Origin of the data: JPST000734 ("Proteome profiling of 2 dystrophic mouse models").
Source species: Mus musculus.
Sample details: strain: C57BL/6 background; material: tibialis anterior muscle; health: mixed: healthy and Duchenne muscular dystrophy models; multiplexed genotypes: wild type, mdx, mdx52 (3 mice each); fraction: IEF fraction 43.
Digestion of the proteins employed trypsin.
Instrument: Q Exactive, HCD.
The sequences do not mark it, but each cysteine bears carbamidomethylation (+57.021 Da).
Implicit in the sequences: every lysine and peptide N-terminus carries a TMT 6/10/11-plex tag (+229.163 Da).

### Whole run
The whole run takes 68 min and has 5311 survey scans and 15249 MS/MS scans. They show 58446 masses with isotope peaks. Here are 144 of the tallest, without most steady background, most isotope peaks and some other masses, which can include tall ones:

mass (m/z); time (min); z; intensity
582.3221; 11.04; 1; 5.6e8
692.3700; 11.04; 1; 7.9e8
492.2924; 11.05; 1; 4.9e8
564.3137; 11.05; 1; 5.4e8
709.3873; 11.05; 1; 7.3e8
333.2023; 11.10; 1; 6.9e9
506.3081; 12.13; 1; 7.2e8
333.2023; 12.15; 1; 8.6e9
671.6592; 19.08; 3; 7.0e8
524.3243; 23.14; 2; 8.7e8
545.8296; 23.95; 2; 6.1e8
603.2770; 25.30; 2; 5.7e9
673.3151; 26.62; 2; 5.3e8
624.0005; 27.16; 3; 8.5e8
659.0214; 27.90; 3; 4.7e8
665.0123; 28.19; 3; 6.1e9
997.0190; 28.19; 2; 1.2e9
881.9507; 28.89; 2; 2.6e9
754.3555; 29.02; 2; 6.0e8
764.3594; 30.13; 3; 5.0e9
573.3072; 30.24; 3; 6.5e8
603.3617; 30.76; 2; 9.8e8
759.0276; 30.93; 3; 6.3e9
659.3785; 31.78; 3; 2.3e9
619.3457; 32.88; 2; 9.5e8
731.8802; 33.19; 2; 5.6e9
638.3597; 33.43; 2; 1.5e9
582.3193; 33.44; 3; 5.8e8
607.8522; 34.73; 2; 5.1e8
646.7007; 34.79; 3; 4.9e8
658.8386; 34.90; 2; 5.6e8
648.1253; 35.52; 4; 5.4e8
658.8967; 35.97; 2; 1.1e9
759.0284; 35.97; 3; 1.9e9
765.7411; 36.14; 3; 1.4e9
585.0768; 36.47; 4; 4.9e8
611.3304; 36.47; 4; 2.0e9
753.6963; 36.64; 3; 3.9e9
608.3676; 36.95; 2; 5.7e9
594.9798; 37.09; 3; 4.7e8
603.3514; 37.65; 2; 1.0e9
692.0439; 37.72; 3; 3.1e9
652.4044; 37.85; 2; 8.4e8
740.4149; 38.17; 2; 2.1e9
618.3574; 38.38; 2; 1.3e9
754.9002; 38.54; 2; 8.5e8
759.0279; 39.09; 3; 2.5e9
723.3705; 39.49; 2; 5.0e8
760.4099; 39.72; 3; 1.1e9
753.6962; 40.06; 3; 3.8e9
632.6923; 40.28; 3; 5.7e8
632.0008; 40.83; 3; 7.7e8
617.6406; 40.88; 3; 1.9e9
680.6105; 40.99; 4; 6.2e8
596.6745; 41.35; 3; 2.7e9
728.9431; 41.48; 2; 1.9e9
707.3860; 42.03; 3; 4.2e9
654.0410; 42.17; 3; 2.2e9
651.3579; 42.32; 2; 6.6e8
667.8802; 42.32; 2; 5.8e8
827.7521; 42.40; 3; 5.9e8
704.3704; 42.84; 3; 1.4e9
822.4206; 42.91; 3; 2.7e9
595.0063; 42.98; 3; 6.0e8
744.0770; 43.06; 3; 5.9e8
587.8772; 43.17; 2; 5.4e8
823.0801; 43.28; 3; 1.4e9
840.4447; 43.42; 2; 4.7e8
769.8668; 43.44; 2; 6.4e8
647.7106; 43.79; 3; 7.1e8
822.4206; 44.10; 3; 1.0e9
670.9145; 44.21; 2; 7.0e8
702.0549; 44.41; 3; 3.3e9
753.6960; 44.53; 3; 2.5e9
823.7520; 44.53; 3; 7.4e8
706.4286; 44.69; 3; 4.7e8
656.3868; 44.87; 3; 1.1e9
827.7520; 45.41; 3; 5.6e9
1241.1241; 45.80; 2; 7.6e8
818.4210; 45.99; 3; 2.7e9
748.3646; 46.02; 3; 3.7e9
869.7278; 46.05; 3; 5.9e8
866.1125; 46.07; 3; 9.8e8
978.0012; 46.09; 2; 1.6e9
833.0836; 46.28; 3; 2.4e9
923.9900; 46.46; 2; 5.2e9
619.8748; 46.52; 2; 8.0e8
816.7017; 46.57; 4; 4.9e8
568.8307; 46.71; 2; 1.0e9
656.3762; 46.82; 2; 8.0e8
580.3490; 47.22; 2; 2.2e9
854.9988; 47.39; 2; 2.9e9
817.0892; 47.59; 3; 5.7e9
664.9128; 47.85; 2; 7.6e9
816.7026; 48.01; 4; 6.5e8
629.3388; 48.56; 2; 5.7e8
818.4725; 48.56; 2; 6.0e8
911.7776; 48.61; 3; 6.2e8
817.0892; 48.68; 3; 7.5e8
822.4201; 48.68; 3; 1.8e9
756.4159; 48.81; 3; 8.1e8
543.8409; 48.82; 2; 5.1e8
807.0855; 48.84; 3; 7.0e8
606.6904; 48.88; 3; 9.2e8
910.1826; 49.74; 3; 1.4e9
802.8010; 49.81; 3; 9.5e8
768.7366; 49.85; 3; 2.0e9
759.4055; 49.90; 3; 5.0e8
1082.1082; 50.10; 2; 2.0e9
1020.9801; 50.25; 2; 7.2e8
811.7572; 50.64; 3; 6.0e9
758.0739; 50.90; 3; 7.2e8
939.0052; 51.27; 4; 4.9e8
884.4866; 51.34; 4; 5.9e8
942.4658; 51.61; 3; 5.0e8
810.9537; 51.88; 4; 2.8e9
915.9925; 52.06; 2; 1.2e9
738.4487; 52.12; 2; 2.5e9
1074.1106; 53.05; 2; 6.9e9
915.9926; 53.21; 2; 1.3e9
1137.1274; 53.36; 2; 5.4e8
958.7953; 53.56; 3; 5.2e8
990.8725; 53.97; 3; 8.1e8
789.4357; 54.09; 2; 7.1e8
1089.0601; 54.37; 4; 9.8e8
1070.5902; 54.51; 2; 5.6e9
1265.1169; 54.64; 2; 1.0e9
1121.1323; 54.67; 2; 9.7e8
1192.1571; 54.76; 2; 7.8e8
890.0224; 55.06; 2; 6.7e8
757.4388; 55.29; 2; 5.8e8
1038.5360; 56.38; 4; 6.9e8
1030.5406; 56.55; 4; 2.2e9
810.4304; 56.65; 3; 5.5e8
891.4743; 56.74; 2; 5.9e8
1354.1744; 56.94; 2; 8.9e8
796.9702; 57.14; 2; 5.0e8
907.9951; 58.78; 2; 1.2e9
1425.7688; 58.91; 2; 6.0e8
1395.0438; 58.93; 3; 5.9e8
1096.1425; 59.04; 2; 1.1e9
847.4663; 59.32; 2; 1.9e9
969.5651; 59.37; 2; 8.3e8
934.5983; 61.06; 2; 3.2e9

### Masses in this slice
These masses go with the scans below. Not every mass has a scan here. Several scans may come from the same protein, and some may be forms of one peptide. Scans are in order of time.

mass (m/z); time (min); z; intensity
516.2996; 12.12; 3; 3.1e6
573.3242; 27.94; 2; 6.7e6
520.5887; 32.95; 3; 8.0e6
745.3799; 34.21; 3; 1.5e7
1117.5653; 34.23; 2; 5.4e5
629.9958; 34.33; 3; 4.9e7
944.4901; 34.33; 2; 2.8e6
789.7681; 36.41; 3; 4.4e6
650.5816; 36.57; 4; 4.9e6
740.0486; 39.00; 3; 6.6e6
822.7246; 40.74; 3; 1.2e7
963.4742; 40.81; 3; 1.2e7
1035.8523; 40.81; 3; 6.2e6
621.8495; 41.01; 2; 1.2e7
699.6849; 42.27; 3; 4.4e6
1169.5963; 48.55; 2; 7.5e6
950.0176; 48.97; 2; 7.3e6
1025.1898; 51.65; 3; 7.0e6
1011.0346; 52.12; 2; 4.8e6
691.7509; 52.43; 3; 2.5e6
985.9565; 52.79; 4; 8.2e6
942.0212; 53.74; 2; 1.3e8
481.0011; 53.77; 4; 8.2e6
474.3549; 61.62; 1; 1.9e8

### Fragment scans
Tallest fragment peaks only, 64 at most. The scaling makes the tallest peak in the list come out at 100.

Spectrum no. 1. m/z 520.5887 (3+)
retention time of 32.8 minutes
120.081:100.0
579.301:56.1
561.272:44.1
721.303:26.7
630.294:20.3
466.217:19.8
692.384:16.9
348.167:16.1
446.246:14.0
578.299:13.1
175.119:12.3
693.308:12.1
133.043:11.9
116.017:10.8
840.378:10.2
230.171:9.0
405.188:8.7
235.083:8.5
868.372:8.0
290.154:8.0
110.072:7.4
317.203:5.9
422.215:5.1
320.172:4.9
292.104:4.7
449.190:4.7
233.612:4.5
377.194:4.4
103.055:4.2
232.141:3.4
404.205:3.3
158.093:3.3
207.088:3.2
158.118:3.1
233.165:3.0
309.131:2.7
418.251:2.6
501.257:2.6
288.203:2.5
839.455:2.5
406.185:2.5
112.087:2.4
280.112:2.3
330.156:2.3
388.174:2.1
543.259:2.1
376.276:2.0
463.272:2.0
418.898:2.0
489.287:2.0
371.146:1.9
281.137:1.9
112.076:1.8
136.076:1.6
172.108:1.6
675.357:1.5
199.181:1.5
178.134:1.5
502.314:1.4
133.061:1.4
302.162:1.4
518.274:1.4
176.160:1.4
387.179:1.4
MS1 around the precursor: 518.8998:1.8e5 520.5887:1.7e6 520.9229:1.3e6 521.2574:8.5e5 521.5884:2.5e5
Matched peaks:
  110.072 imm H
  112.087 imm R-NH3
  120.081 imm F
  133.043 imm C(cam)
  158.093 y1-NH3
  175.119 y1
  207.088 int(D(-18.01)H-CO)
  230.171 intact tag
  232.141 y2
  233.612 y4++
  235.083 int(D(-18.01)H)
  290.154 y5++
  292.104 int(D(-18.01)HG)
  317.203 b1
  348.167 int(LD(-18.01)H)
  405.188 int(LD(-18.01)HG)
  418.251 a2
  446.246 b2
  449.190 y4-NH3
  466.217 y4
  543.259 b3-H2O
  561.272 b3
  579.301 y5
  675.357 y6-NH3
  692.384 y6
  693.308 a4
  721.303 b4
  839.455 y7
  840.378 a5
  868.372 b5
Top candidate: SEDCFILD(-18.01)HGR (85%) or other (15%)
From: Gelsolin (Gsn, P13020)

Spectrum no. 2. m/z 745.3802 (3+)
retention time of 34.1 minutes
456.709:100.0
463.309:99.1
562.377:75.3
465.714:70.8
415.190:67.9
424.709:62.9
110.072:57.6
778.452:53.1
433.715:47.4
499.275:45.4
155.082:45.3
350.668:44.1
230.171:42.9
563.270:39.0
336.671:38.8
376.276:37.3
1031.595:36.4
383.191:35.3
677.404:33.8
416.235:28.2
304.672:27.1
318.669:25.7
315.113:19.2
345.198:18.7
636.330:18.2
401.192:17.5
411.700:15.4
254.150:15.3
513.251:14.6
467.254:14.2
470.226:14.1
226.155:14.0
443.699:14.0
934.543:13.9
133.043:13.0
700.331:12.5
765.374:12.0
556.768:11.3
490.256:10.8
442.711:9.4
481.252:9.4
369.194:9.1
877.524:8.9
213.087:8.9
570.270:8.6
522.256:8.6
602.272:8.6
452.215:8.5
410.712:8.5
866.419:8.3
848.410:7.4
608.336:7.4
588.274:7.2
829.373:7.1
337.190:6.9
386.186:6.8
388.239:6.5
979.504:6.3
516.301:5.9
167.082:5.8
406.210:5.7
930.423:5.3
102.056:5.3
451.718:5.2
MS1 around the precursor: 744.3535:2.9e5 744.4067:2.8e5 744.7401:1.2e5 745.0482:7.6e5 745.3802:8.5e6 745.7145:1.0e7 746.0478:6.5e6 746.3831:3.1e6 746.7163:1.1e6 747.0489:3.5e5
Matched peaks:
  102.056 imm E
  110.072 imm H
  133.043 imm C(cam)
  155.082 int(PG)
  230.171 intact tag
  254.150 int(PGV)
  315.113 int(CPG)
  345.198 b1
  350.668 b4++
  376.276 y1
  388.239 a2
  415.190 b5++
  416.235 b2
  456.709 b6-H2O++
  463.309 y2
  465.714 b6++
  470.226 int(PGVTD)
  499.275 b3-CH4SO
  513.251 b7-H2O++
  516.301 y8++
  522.256 b7++
  562.377 y3
  563.270 b3
  602.272 b8++
  636.330 b4-CH4SO
  677.404 y4
  700.331 b4
  765.374 b5-CH4SO
  778.452 y5
  829.373 b5
  866.419 b6-CH4SO
  877.524 y6
  930.423 b6
  934.543 y7
  979.504 b7-CH4SO
  1031.595 y8
Top candidate: DAM(+15.99)HETLCPGVTDVSK (99%)
From: Collagen alpha-3(VI) chain (Col6a3, E9PWQ3)

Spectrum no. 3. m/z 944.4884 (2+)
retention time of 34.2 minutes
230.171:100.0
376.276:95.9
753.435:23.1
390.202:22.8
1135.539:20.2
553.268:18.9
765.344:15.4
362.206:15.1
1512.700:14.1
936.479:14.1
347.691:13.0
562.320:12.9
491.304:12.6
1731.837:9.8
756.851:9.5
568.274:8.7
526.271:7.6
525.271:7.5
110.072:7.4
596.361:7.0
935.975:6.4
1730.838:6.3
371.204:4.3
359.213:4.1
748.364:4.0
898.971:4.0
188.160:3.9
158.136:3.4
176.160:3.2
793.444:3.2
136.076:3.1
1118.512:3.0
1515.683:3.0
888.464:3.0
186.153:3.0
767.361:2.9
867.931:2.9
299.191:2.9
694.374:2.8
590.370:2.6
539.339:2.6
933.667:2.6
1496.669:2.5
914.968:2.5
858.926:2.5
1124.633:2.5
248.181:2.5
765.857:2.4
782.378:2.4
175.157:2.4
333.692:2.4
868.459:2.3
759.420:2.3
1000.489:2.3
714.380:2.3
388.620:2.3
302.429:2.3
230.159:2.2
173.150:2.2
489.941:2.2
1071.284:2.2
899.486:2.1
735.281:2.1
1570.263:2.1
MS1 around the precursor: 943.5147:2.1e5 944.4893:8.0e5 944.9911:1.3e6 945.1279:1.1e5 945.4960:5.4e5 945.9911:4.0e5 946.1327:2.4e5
Matched peaks:
  136.076 imm Y
  230.171 intact tag
  362.206 a1
  371.204 int(DRV)
  376.276 y1
  390.202 b1
  491.304 y2
  525.271 a2
  553.268 b2
  562.320 y7++
  568.274 b7++
  590.370 y3
  753.435 y4
  756.851 b10++
  765.344 b4
  868.459 y5
  935.975 parent-NH3++
  936.479 parent-NH3++ isotope
  1118.512 b7-NH3
  1135.539 b7
  1512.700 b10
Top candidate: CYPDRVDYVDK (99%)
From: Vacuolar protein sorting-associated protein 35 (Vps35, Q9EQH3)

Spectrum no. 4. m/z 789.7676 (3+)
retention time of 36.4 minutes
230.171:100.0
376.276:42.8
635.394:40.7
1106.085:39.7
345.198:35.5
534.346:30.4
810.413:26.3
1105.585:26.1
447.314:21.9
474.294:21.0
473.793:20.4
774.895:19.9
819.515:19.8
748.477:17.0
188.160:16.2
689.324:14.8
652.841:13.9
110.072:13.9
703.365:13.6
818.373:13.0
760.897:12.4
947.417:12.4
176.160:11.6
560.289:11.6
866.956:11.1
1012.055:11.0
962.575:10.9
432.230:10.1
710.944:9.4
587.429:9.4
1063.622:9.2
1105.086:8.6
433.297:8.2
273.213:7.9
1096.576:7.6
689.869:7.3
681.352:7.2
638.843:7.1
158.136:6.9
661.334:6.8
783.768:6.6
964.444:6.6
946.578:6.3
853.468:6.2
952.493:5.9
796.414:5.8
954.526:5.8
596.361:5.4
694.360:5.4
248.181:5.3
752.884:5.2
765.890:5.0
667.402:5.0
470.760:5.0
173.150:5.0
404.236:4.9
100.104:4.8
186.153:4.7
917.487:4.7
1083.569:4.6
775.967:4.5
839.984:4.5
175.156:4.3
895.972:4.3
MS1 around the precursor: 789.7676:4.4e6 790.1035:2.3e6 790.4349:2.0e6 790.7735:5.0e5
Matched peaks:
  230.171 intact tag
  345.198 b1
  376.276 y1
  404.236 a2
  432.230 b2
  447.314 y2
  534.346 y3
  560.289 b3
  635.394 y4
  652.841 b7++
  694.360 b8-H2O++
  703.365 b8++
  710.944 y9++
  748.477 y5
  765.890 b9-H2O++
  774.895 b9++
  783.768 parent-H2O+++
  810.413 b10++
  818.373 b5
  819.515 y6
  839.984 y11++
  866.956 b11++
  917.487 b12++
  947.417 b6
  962.575 y7
  1012.055 y14++
  1063.622 y8
Top candidate: DSQEEEKTE(+14.02)ALTSAK (90%)
From: Gelsolin (Gsn, P13020)

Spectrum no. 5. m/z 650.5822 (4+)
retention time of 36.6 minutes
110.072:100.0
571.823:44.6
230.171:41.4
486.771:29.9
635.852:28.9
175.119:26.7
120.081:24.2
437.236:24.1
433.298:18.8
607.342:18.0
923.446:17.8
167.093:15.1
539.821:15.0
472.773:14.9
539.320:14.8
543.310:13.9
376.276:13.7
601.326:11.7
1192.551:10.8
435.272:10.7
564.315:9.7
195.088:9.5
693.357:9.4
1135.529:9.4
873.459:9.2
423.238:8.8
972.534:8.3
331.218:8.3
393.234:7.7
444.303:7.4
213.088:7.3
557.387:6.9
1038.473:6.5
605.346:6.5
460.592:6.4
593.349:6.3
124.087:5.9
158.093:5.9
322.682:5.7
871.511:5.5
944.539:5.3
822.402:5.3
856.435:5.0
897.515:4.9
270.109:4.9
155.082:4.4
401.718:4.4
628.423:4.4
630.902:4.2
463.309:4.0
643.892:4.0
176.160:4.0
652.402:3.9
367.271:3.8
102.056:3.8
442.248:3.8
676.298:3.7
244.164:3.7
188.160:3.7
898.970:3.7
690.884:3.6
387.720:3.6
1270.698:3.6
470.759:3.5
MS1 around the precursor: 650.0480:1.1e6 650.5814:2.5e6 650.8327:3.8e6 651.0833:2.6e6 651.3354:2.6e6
Matched peaks:
  102.056 imm E
  110.072 imm H
  120.081 imm F
  155.082 int(GP)
  158.093 y1-NH3
  167.093 int(GH-CO)
  175.119 y1
  195.088 int(GH)
  213.088 int(PD)
  230.171 intact tag
  270.109 int(GPD)
  322.682 b3++
  401.718 b5++
  435.272 y3
  437.236 b6++
  486.771 b7++
  543.310 b8++
  564.315 y4
  571.823 b9++
  607.342 b10++
  635.852 b11++
  693.357 y5
  822.402 y6
  856.435 b6-NH3
  873.459 b6
  923.446 y7
  944.539 a7
  972.534 b7
  1038.473 y8
  1135.529 y9
  1192.551 y10
  1270.698 b11
Top candidate: REEGTAVLGAGHGPDTEEEFLR (99%)
From: Family with sequence similarity 98, member C (Fam98c, E9PYD1)

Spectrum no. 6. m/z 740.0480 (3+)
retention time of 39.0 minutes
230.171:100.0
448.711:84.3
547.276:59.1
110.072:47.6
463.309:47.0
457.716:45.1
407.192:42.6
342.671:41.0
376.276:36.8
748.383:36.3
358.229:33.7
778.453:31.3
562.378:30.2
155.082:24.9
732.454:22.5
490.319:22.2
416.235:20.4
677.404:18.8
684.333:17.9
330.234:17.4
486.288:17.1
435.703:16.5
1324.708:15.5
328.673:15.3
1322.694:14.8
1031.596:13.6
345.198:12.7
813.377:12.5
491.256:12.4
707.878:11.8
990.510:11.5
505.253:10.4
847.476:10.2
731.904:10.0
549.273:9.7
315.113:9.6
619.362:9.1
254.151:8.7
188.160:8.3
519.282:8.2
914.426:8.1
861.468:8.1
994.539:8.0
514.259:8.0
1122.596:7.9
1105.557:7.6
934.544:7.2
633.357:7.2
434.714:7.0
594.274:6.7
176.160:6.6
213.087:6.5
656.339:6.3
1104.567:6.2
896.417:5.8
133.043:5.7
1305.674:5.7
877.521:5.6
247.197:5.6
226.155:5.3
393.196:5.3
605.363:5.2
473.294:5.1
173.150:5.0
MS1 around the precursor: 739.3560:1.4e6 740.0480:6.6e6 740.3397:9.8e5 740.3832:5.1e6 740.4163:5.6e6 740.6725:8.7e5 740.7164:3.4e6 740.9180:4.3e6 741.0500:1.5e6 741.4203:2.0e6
Compared with scan 2, the neutral mass is about 16.00 Da lighter. Recurring here: that scan's y1, y2, y3, y4, y5, y6, y7 and y8. Shifted by that mass, divided by the ion's charge: that scan's b3 to 547.276, b4 to 684.333, b4++ to 342.671, b5 to 813.377, b5++ to 407.192.
Matched peaks:
  110.072 imm H
  133.043 imm C(cam)
  155.082 int(PG)
  230.171 intact tag
  254.151 int(PGV)
  315.113 int(CPG)
  342.671 b4++
  345.198 b1
  376.276 y1
  407.192 b5++
  416.235 b2
  448.711 b6-H2O++
  457.716 b6++
  463.309 y2
  505.253 b7-H2O++
  514.259 b7++
  519.282 a3
  547.276 b3
  562.378 y3
  594.274 b8++
  656.339 a4
  677.404 y4
  684.333 b4
  778.453 y5
  813.377 b5
  877.521 y6
  896.417 b6-H2O
  914.426 b6
  934.544 y7
  1031.596 y8
Top candidate: DAMHETLCPGVTDVSK (99%)
From: Collagen alpha-3(VI) chain (Col6a3, E9PWQ3)

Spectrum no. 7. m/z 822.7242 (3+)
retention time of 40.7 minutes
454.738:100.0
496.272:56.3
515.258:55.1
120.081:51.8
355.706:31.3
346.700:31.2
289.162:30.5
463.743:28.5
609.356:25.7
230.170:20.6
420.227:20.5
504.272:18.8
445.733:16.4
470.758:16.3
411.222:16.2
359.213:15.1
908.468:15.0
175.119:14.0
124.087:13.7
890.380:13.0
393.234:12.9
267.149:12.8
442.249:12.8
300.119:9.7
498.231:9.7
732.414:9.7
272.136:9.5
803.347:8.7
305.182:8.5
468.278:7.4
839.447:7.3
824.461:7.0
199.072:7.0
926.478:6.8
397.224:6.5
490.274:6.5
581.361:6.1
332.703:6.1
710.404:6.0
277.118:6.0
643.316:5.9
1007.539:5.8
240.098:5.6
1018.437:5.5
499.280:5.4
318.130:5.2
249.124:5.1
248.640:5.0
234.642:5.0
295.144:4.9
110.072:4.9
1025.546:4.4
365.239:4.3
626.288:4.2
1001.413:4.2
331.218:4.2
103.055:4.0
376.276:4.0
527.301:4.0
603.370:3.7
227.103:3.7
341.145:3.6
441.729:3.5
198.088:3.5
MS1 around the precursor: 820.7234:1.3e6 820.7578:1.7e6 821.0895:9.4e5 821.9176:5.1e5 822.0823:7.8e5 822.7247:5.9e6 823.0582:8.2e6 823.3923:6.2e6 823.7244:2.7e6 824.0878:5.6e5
Matched peaks:
  110.072 imm H
  120.081 imm F
  175.119 y1
  227.103 int(PE)
  230.170 intact tag
  248.640 b2++
  249.124 int(FE-CO)
  267.149 int(FF-CO)
  272.136 y2-NH3
  277.118 int(FE)
  289.162 y2
  295.144 int(FF)
  300.119 int(TES-H2O)
  305.182 b3++
  318.130 int(TES)
  331.218 a1
  341.145 int(PEN)
  346.700 b4-H2O++
  355.706 b4++
  359.213 b1
  411.222 b5-H2O++
  420.227 b5++
  454.738 b6-H2O++
  463.743 b6++
  468.278 a2
  496.272 b2
  498.231 y4-NH3
  504.272 b7-H2O++
  515.258 y4
  581.361 a3
  609.356 b3
  626.288 y5-NH3
  643.316 y5
  710.404 b4
  803.347 y6
  839.447 b5
  890.380 y7
  908.468 b6-H2O
  926.478 b6
  1001.413 y8-NH3
  1007.539 b7-H2O
  1018.437 y8
  1025.546 b7
Top candidate: EHLTESVFFEQSCQPENR (99%)
From: Motile sperm domain-containing protein 1 (Mospd1, Q8VEL0)

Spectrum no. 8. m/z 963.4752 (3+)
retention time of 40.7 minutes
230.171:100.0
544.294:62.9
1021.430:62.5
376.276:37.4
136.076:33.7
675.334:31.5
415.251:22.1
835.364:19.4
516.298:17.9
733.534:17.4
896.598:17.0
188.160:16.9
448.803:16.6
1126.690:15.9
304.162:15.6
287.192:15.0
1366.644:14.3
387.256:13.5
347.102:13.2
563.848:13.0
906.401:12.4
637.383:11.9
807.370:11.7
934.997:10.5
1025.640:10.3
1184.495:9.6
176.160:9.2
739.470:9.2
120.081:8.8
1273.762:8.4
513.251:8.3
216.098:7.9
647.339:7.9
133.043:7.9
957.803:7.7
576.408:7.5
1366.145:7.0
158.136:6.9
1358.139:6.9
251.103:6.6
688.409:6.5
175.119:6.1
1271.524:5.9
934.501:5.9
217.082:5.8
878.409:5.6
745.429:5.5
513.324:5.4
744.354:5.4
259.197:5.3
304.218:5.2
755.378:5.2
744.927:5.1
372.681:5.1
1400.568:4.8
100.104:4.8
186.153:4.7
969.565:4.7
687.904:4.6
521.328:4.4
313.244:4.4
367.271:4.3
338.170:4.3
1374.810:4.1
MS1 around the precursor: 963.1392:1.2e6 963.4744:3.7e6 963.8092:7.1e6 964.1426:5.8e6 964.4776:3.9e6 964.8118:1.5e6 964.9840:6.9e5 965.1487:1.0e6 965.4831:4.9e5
Matched peaks:
  120.081 imm F
  133.043 imm C(cam)
  136.076 imm Y
  216.098 int(NT)
  217.082 int(SE)
  230.171 intact tag
  251.103 int(YS)
  259.197 a1
  287.192 b1
  347.102 int(CAD)
  367.271 y2++
  376.276 y1
  387.256 a2
  415.251 b2
  448.803 y3++
  513.324 y4++
  516.298 a3
  521.328 int(YK)
  544.294 b3
  563.848 y5++
  637.383 y6++
  647.339 a4
  675.334 b4
  687.904 y7++
  688.409 y7++ isotope
  733.534 y2
  744.927 y8++
  745.429 y8++ isotope
  807.370 a5
  835.364 b5
  878.409 a6
  896.598 y3
  906.401 b6
  934.501 y11++
  934.997 y11++ isotope
  957.803 parent-NH3+++
  1021.430 b7
  1025.640 y4
  1126.690 y5
  1184.495 b8
  1271.524 b9
  1273.762 y6
  1374.810 y7
  1400.568 b10
Top candidate: GQEMCADYSENTFTEYKK (99%)
From: Vitamin D-binding protein (Gc, P21614)

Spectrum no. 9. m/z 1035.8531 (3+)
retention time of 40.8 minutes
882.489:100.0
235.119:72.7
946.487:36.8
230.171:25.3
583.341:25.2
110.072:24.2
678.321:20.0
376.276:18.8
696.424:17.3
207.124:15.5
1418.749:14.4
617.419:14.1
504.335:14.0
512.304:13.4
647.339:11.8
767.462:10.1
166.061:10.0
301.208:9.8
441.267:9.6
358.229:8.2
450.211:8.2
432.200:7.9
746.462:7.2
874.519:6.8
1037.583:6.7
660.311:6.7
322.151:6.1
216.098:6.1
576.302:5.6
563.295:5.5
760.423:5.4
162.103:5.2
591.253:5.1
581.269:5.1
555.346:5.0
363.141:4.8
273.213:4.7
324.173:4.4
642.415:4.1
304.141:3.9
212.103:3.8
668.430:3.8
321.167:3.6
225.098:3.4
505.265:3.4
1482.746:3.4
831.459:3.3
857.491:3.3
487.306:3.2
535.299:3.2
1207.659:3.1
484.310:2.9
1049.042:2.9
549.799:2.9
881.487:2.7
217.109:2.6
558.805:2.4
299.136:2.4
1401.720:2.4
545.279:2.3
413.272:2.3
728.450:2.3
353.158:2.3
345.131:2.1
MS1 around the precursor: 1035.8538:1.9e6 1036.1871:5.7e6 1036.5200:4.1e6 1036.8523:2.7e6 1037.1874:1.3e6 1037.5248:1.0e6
Matched peaks:
  110.072 imm H
  230.171 intact tag
  273.213 a1
  299.136 int(PNS)
  301.208 b1
  304.141 int(PHS-H2O)
  322.151 int(PHS)
  353.158 int(HSQ)
  358.229 b2
  376.276 y1
  441.267 b3-CH4SO
  450.211 int(PHSQ)
  487.306 y2-NH3
  504.335 y2
  505.265 b3
  512.304 b4-CH4SO
  563.295 int(PHSQL)
  576.302 b4
  583.341 b5-CH4SO
  617.419 y3
  647.339 b5
  678.321 int(PHSQLD)
  696.424 b6-CH4SO
  728.450 y4-H2O
  746.462 y4
  760.423 b6
  767.462 b7-CH4SO
  831.459 b7
  857.491 y5-NH3
  874.519 y5
  882.489 b8-CH4SO
  946.487 b8
  1037.583 y6
  1207.659 y8-CH4SO
  1418.749 y10-CH4SO
  1482.746 y10
Top candidate: AGM(+15.99)AAIADPHSQLDPNSM(+15.99)YQELQK (99%)
From: Long-chain fatty acid transport protein 1 (Slc27a1, Q60714)

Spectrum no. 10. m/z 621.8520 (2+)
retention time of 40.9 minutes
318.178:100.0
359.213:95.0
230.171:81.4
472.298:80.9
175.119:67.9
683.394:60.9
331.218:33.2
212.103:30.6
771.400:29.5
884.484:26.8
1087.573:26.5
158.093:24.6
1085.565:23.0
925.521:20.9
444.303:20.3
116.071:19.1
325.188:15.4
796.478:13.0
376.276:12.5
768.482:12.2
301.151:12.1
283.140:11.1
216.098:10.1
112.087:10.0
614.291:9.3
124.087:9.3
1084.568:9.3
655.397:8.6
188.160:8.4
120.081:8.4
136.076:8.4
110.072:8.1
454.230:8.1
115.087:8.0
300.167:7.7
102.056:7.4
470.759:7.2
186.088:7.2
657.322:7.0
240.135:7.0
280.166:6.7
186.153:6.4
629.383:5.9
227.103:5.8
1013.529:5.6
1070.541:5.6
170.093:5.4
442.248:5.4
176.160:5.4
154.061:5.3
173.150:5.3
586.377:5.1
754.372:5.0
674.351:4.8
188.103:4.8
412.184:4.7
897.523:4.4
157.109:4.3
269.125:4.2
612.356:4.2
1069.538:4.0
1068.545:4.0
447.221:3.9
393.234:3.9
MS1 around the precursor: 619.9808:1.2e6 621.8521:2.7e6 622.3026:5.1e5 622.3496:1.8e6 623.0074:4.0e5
Matched peaks:
  102.056 imm E
  112.087 imm R-NH3
  157.109 y1-H2O
  158.093 y1-NH3
  175.119 y1
  212.103 int(PN)
  230.171 intact tag
  300.167 y2-H2O
  301.151 y2-NH3
  318.178 y2
  325.188 int(LPN)
  331.218 a1
  359.213 b1
  444.303 a2
  447.221 y3
  454.230 int(PNIE)
  472.298 b2
  655.397 a4
  657.322 y5-NH3
  674.351 y5
  683.394 b4
  754.372 y6-NH3
  768.482 a5
  771.400 y6
  796.478 b5
  884.484 y7
  897.523 a6
  925.521 b6
Top candidate: ELPNIEE(+14.02)R (90%)
From: Collagen alpha-3(VI) chain (Col6a3, E9PWQ3)

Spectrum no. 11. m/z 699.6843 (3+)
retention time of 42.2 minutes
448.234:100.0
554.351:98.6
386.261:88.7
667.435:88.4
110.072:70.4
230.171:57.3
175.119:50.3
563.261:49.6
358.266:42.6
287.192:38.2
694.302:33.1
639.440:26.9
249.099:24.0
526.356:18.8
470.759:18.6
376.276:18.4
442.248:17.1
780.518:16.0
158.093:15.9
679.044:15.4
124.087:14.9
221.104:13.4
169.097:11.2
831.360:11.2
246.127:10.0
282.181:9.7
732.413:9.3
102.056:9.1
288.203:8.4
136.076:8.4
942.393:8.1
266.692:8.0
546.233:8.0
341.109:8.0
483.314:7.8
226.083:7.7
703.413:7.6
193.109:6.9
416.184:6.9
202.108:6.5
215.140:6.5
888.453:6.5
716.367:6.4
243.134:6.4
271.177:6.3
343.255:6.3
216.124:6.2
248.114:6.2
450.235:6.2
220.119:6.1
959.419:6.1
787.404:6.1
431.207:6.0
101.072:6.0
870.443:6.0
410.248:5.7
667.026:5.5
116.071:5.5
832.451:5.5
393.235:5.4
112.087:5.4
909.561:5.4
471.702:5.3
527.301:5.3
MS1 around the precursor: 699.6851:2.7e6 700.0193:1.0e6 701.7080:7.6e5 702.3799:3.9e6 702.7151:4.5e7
Matched peaks:
  101.072 imm Q
  102.056 imm E
  110.072 imm H
  112.087 imm R-NH3
  158.093 y1-NH3
  169.097 int(PA)
  175.119 y1
  215.140 int(IE-CO)
  230.171 intact tag
  243.134 int(IE)
  271.177 y2-NH3
  282.181 int(PAL)
  287.192 b1
  288.203 y2
  358.266 a2
  386.261 b2
  416.184 y6++
  431.207 y3-NH3
  448.234 y3
  471.702 y7-NH3++
  483.314 b3
  526.356 a4
  546.233 y4-NH3
  554.351 b4
  563.261 y4
  639.440 a5
  667.435 b5
  694.302 y5
  780.518 b6
  831.360 y6
  909.561 b7
  942.393 y7-NH3
  959.419 y7
Top candidate: GVPALIENDQHMN(+0.98)CIR (99%)
From: Glycogen debranching enzyme (Agl, F8VPN4)

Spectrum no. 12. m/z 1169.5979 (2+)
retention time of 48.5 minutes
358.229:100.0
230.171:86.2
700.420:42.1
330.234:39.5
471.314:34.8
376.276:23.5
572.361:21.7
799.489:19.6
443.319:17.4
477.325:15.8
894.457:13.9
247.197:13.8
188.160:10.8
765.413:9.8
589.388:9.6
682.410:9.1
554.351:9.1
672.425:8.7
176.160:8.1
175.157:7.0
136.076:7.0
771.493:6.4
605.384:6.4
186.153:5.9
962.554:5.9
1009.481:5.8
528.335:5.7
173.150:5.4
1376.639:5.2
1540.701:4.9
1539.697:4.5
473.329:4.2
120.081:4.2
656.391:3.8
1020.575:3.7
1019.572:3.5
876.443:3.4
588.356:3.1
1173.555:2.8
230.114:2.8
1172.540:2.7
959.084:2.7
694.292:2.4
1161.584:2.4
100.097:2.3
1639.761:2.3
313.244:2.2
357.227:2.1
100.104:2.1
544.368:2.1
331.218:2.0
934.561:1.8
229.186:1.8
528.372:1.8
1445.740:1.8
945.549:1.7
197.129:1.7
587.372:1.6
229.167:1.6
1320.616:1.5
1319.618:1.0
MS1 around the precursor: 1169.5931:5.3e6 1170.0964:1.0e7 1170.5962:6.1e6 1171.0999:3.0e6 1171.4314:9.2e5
Matched peaks:
  120.081 imm F
  136.076 imm Y
  230.114 int(TQ)
  230.171 intact tag
  330.234 a1
  358.229 b1
  376.276 y1
  443.319 a2
  471.314 b2
  477.325 y2
  544.368 a3
  554.351 b3-H2O
  572.361 b3
  587.372 y3-H2O
  588.356 y3-NH3
  605.384 y3
  672.425 a4
  682.410 b4-H2O
  700.420 b4
  765.413 y4
  771.493 a5
  799.489 b5
  876.443 y5-H2O
  894.457 y5
  934.561 a6
  962.554 b6
  1009.481 y6
  1019.572 b7
  1020.575 b7 isotope
  1172.540 y7
  1319.618 y8
  1320.616 y8 isotope
  1376.639 y9
  1539.697 y10
  1540.701 y10 isotope
Top candidate: QITQVYGFYDECQTK (99%)
From: Serine/threonine-protein phosphatase 6 catalytic subunit (Ppp6c, Q9CQR6)

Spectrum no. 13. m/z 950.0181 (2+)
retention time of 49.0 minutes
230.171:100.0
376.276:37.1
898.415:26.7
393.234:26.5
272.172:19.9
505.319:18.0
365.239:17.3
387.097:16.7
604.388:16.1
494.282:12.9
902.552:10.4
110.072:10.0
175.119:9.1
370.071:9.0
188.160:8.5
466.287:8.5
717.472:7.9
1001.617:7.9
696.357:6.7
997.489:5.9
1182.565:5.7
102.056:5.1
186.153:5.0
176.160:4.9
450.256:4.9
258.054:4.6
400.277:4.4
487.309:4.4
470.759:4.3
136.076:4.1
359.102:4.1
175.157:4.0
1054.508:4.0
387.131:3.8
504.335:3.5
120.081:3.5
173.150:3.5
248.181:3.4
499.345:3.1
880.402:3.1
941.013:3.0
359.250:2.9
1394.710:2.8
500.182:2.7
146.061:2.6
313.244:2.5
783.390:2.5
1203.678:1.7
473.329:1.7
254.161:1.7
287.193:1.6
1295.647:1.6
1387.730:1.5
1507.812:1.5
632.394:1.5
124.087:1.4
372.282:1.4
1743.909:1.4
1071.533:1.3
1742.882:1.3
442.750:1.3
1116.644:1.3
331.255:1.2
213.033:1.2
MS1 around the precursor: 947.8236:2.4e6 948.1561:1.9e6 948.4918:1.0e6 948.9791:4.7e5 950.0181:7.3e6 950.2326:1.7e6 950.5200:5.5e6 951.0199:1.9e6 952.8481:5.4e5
Matched peaks:
  102.056 imm E
  136.076 imm Y
  230.171 intact tag
  359.250 y1-NH3
  365.239 a1
  376.276 y1
  393.234 b1
  466.287 a2
  487.309 y2-H2O
  494.282 b2
  505.319 y2
  604.388 y3
  696.357 b3
  717.472 y4
  783.390 b4
  880.402 b5-H2O
  898.415 b5
  902.552 y6
  941.013 parent-H2O++
  997.489 b6
  1001.617 y7
  1054.508 b7
  1116.644 y8
  1182.565 b8
  1203.678 y9
  1295.647 b9
  1394.710 b10
Top candidate: YTW(+15.99)SDVGQLVEK (90%)
From: Glycogen debranching enzyme (Agl, F8VPN4)

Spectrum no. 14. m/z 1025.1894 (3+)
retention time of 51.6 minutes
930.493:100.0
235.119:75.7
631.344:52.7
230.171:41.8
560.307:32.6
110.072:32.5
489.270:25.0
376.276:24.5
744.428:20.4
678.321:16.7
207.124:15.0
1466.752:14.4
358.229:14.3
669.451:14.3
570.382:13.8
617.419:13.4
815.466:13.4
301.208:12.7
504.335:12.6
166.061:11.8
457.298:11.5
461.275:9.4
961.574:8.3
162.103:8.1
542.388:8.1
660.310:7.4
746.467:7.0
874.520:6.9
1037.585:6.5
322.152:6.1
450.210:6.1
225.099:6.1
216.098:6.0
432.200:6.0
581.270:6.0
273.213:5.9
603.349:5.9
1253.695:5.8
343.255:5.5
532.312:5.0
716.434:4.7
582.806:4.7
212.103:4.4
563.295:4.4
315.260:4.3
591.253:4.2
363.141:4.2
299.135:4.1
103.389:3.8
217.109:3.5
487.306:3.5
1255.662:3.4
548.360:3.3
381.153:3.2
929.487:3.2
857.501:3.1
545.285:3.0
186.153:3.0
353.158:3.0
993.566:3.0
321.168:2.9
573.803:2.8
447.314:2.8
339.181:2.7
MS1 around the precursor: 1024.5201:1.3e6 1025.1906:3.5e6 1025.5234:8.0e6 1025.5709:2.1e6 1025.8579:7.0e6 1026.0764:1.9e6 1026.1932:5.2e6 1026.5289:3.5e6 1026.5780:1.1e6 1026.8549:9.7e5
Relative to scan 9, the neutral mass is about 31.99 Da lighter. Recurring here: scan 9's b1, b2, y1, y2, y3, y4, y5 and y6.
Matched peaks:
  110.072 imm H
  207.124 int(PH-CO)
  212.103 int(PN)
  216.098 int(SQ)
  225.099 int(HS)
  230.171 intact tag
  235.119 int(PH)
  273.213 a1
  299.135 int(PNS)
  301.208 b1
  322.152 int(PHS)
  353.158 int(HSQ)
  358.229 b2
  376.276 y1
  450.210 int(PHSQ)
  461.275 a3
  487.306 y2-NH3
  489.270 b3
  504.335 y2
  532.312 a4
  560.307 b4
  563.295 int(PHSQL)
  573.803 b10-H2O++
  582.806 b10++
  603.349 a5
  617.419 y3
  631.344 b5
  678.321 int(PHSQLD)
  716.434 a6
  744.428 b6
  746.467 y4
  815.466 b7
  857.501 y5-NH3
  874.520 y5
  930.493 b8
  1037.585 y6
  1255.662 y8
  1466.752 y10
Top candidate: AGMAAIADPHSQLDPNSMYQELQK (99%)
From: Long-chain fatty acid transport protein 1 (Slc27a1, Q60714)

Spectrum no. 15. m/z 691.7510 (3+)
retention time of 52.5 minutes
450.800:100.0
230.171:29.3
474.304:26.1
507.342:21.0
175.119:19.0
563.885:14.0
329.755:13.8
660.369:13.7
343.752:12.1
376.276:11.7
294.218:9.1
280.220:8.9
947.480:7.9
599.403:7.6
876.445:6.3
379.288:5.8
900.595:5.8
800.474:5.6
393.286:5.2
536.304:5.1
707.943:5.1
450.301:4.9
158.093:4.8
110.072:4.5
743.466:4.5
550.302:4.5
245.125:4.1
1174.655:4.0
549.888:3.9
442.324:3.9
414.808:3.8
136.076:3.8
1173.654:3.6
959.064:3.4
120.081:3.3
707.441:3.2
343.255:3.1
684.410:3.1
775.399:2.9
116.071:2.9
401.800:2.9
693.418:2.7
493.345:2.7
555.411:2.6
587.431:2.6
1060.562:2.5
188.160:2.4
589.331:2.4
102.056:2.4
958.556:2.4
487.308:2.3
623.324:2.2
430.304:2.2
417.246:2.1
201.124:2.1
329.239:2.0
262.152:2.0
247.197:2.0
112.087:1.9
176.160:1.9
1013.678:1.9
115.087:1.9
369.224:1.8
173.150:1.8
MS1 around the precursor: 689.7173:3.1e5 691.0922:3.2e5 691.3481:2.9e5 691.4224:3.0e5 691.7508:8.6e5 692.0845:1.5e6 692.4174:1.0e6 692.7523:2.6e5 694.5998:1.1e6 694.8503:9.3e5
Matched peaks:
  112.087 imm R-NH3
  158.093 y1-NH3
  175.119 y1
  230.171 intact tag
  245.125 y2-NH3
  262.152 y2
  294.218 b1++
  343.752 b2++
  393.286 b3++
  450.800 b4++
  474.304 y4
  507.342 b5++
  563.885 b6++
  587.431 b1
  589.331 y5
  599.403 b7++
  660.369 y6
  707.441 b9++
  707.943 b9++ isotope
  775.399 y7
  800.474 b11++
  876.445 y8
  900.595 b4
  947.480 y9
  1013.678 b5
  1060.562 y10
  1173.654 y11
  1174.655 y11 isotope
Top candidate: KVVDLLATDADIVSR (99%)
From: Adenylosuccinate synthetase isozyme 1 (Adss1, P28650)

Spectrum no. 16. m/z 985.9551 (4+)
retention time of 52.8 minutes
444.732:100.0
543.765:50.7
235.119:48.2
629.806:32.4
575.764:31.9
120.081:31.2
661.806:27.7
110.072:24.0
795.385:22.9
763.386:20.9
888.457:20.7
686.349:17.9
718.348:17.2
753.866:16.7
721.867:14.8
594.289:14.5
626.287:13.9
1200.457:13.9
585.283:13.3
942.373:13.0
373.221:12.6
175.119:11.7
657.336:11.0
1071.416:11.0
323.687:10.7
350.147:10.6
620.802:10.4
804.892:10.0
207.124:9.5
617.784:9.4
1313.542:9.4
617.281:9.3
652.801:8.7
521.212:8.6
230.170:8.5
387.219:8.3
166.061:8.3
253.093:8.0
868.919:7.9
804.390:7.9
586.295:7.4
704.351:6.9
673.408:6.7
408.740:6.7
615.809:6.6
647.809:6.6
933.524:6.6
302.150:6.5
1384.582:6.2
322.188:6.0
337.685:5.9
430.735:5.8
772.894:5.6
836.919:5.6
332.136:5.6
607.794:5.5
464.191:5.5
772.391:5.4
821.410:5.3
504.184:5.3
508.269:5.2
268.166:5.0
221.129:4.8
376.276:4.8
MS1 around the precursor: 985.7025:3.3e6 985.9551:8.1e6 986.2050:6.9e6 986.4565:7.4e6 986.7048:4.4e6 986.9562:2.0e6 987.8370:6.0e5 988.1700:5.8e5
Matched peaks:
  110.072 imm H
  120.081 imm F
  175.119 y1
  207.124 int(PH-CO)
  230.170 intact tag
  235.119 int(PH)
  253.093 int(HD)
  322.188 y2
  337.685 b4++
  350.147 int(PHD)
  387.219 b5++
  444.732 b6++
  464.191 int(PHDN)
  508.269 y3
  521.212 int(PHDNG)
  575.764 b8++
  586.295 b3-NH3
  617.281 b9-H2O++
  617.784 b9-H2O++ isotope
  626.287 b9++
  652.801 b10-H2O++
  657.336 b4-NH3
  661.806 b10++
  718.348 b11++
  753.866 b12++
  795.385 b13-H2O++
  804.390 b13++
  804.892 b13++ isotope
  868.919 b14-H2O++
  888.457 b6
  942.373 y6
  1071.416 y7
  1200.457 y8
  1313.542 y9
  1384.582 y10
Top candidate: RGCAVDM(+15.99)DTALATFIPHDNGPAAIEECCNWFR at M+1 (90%) or RGCAVDM(+15.99)DTALATFIPHDN(+0.98)GPAAIEECCNWFR (10%)
From: Glycogen debranching enzyme (Agl, F8VPN4)

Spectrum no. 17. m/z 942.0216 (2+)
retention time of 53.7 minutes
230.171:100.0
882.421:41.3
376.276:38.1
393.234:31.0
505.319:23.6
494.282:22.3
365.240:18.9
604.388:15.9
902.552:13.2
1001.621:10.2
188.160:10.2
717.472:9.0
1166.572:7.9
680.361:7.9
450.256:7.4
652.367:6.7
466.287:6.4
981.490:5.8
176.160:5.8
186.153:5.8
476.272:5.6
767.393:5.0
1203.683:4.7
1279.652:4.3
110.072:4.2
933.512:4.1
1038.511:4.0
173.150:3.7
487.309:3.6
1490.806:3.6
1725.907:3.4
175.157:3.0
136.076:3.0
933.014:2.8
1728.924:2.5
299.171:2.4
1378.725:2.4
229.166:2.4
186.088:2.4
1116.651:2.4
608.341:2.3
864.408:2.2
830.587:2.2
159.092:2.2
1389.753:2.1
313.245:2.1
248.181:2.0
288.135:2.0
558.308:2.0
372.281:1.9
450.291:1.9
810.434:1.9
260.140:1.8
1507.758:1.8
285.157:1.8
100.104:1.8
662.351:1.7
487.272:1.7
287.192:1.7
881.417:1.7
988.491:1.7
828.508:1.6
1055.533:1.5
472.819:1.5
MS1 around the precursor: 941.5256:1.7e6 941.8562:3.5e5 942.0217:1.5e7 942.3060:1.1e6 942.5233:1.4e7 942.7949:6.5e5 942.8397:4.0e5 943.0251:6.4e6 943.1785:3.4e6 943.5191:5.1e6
Compared with scan 13, the neutral mass is about 15.99 Da lighter. Recurring here: scan 13's y1, y2, y3, y4, y6, y7, y8 and y9. Moved by the same mass: that scan's b3 to 680.361, b4 to 767.393, b5 to 882.421, b6 to 981.490, b7 to 1038.511.
Matched peaks:
  136.076 imm Y
  159.092 imm W
  186.088 int(GQ)
  230.171 intact tag
  260.140 int(TW-CO)
  285.157 int(VGQ)
  288.135 int(TW)
  299.171 int(GQL)
  365.240 a1
  376.276 y1
  393.234 b1
  466.287 a2
  476.272 b2-H2O
  487.309 y2-H2O
  494.282 b2
  505.319 y2
  604.388 y3
  652.367 a3
  662.351 b3-H2O
  680.361 b3
  717.472 y4
  767.393 b4
  828.508 y5-NH3
  864.408 b5-H2O
  882.421 b5
  902.552 y6
  933.014 parent-H2O++
  933.512 parent-NH3++
  981.490 b6
  1001.621 y7
  1038.511 b7
  1116.651 y8
  1166.572 b8
  1203.683 y9
  1279.652 b9
  1378.725 b10
  1389.753 y10
  1490.806 y11
  1507.758 b11
Top candidate: YTWSDVGQLVEK (99%)
From: Glycogen debranching enzyme (Agl, F8VPN4)

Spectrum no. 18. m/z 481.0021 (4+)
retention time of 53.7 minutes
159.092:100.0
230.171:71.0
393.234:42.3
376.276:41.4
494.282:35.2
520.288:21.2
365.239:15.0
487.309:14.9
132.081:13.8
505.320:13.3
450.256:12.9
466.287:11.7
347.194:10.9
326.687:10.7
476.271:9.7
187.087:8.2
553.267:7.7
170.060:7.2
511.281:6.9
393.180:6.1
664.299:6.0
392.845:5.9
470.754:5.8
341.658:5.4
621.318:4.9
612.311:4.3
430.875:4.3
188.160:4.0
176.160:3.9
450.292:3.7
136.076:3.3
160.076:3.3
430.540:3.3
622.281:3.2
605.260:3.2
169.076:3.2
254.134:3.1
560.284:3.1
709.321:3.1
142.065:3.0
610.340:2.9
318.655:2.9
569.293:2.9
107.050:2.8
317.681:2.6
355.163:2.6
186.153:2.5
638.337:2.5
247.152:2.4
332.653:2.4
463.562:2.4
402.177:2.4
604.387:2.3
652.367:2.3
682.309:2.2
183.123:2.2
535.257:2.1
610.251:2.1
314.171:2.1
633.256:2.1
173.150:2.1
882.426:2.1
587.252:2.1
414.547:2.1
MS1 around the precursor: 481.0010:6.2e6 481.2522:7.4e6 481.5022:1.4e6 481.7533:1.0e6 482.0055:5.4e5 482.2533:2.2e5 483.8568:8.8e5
Matched peaks: no assignments
Top candidate: unknown

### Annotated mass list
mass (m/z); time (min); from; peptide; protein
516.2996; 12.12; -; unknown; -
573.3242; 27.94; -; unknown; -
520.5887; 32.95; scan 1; SEDCFILD(-18.01)HGR; Gsn
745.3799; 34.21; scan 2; DAM(+15.99)HETLCPGVTDVSK; Col6a3
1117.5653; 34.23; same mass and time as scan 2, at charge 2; DAM(+15.99)HETLCPGVTDVSK; Col6a3
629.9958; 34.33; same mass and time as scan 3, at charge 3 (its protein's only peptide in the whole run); CYPDRVDYVDK; Vps35 (rests on one peptide)
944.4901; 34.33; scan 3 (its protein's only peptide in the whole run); CYPDRVDYVDK; Vps35 (rests on one peptide)
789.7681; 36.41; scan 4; DSQEEEKTE(+14.02)ALTSAK; Gsn
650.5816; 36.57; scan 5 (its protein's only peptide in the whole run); REEGTAVLGAGHGPDTEEEFLR; Fam98c (rests on one peptide)
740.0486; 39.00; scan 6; DAMHETLCPGVTDVSK; Col6a3
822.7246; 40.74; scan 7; EHLTESVFFEQSCQPENR; Mospd1
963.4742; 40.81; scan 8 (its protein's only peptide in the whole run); GQEMCADYSENTFTEYKK; Gc (rests on one peptide)
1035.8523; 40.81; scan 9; AGM(+15.99)AAIADPHSQLDPNSM(+15.99)YQELQK; Slc27a1
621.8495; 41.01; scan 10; ELPNIEE(+14.02)R; Col6a3
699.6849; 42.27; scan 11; GVPALIENDQHMN(+0.98)CIR; Agl
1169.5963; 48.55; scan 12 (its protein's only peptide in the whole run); QITQVYGFYDECQTK; Ppp6c (rests on one peptide)
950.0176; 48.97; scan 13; YTW(+15.99)SDVGQLVEK; Agl
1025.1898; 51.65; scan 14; AGMAAIADPHSQLDPNSMYQELQK; Slc27a1
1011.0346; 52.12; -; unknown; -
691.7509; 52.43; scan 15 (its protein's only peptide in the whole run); KVVDLLATDADIVSR; Adss1 (rests on one peptide)
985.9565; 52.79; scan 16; RGCAVDM(+15.99)DTALATFIPHDNGPAAIEECCNWFR at M+1; Agl
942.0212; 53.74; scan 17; YTWSDVGQLVEK; Agl
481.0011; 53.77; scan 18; unknown; -
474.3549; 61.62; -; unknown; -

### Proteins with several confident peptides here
- Scans 1 and 4: 2 peptides of Gelsolin (Gsn, P13020). These scans cover residues 326-336 and 712-726 of its 780 residues.
- Scans 2, 6 and 10: 2 peptides of Collagen alpha-3(VI) chain (Col6a3, E9PWQ3). These scans cover residues 1598-1605 and 1815-1830 of its 3284 residues.
- Scans 11, 13, 16 and 17: 3 peptides of Glycogen debranching enzyme (Agl, F8VPN4). These scans cover residues 192-203, 270-285 and 344-375 of its 1532 residues.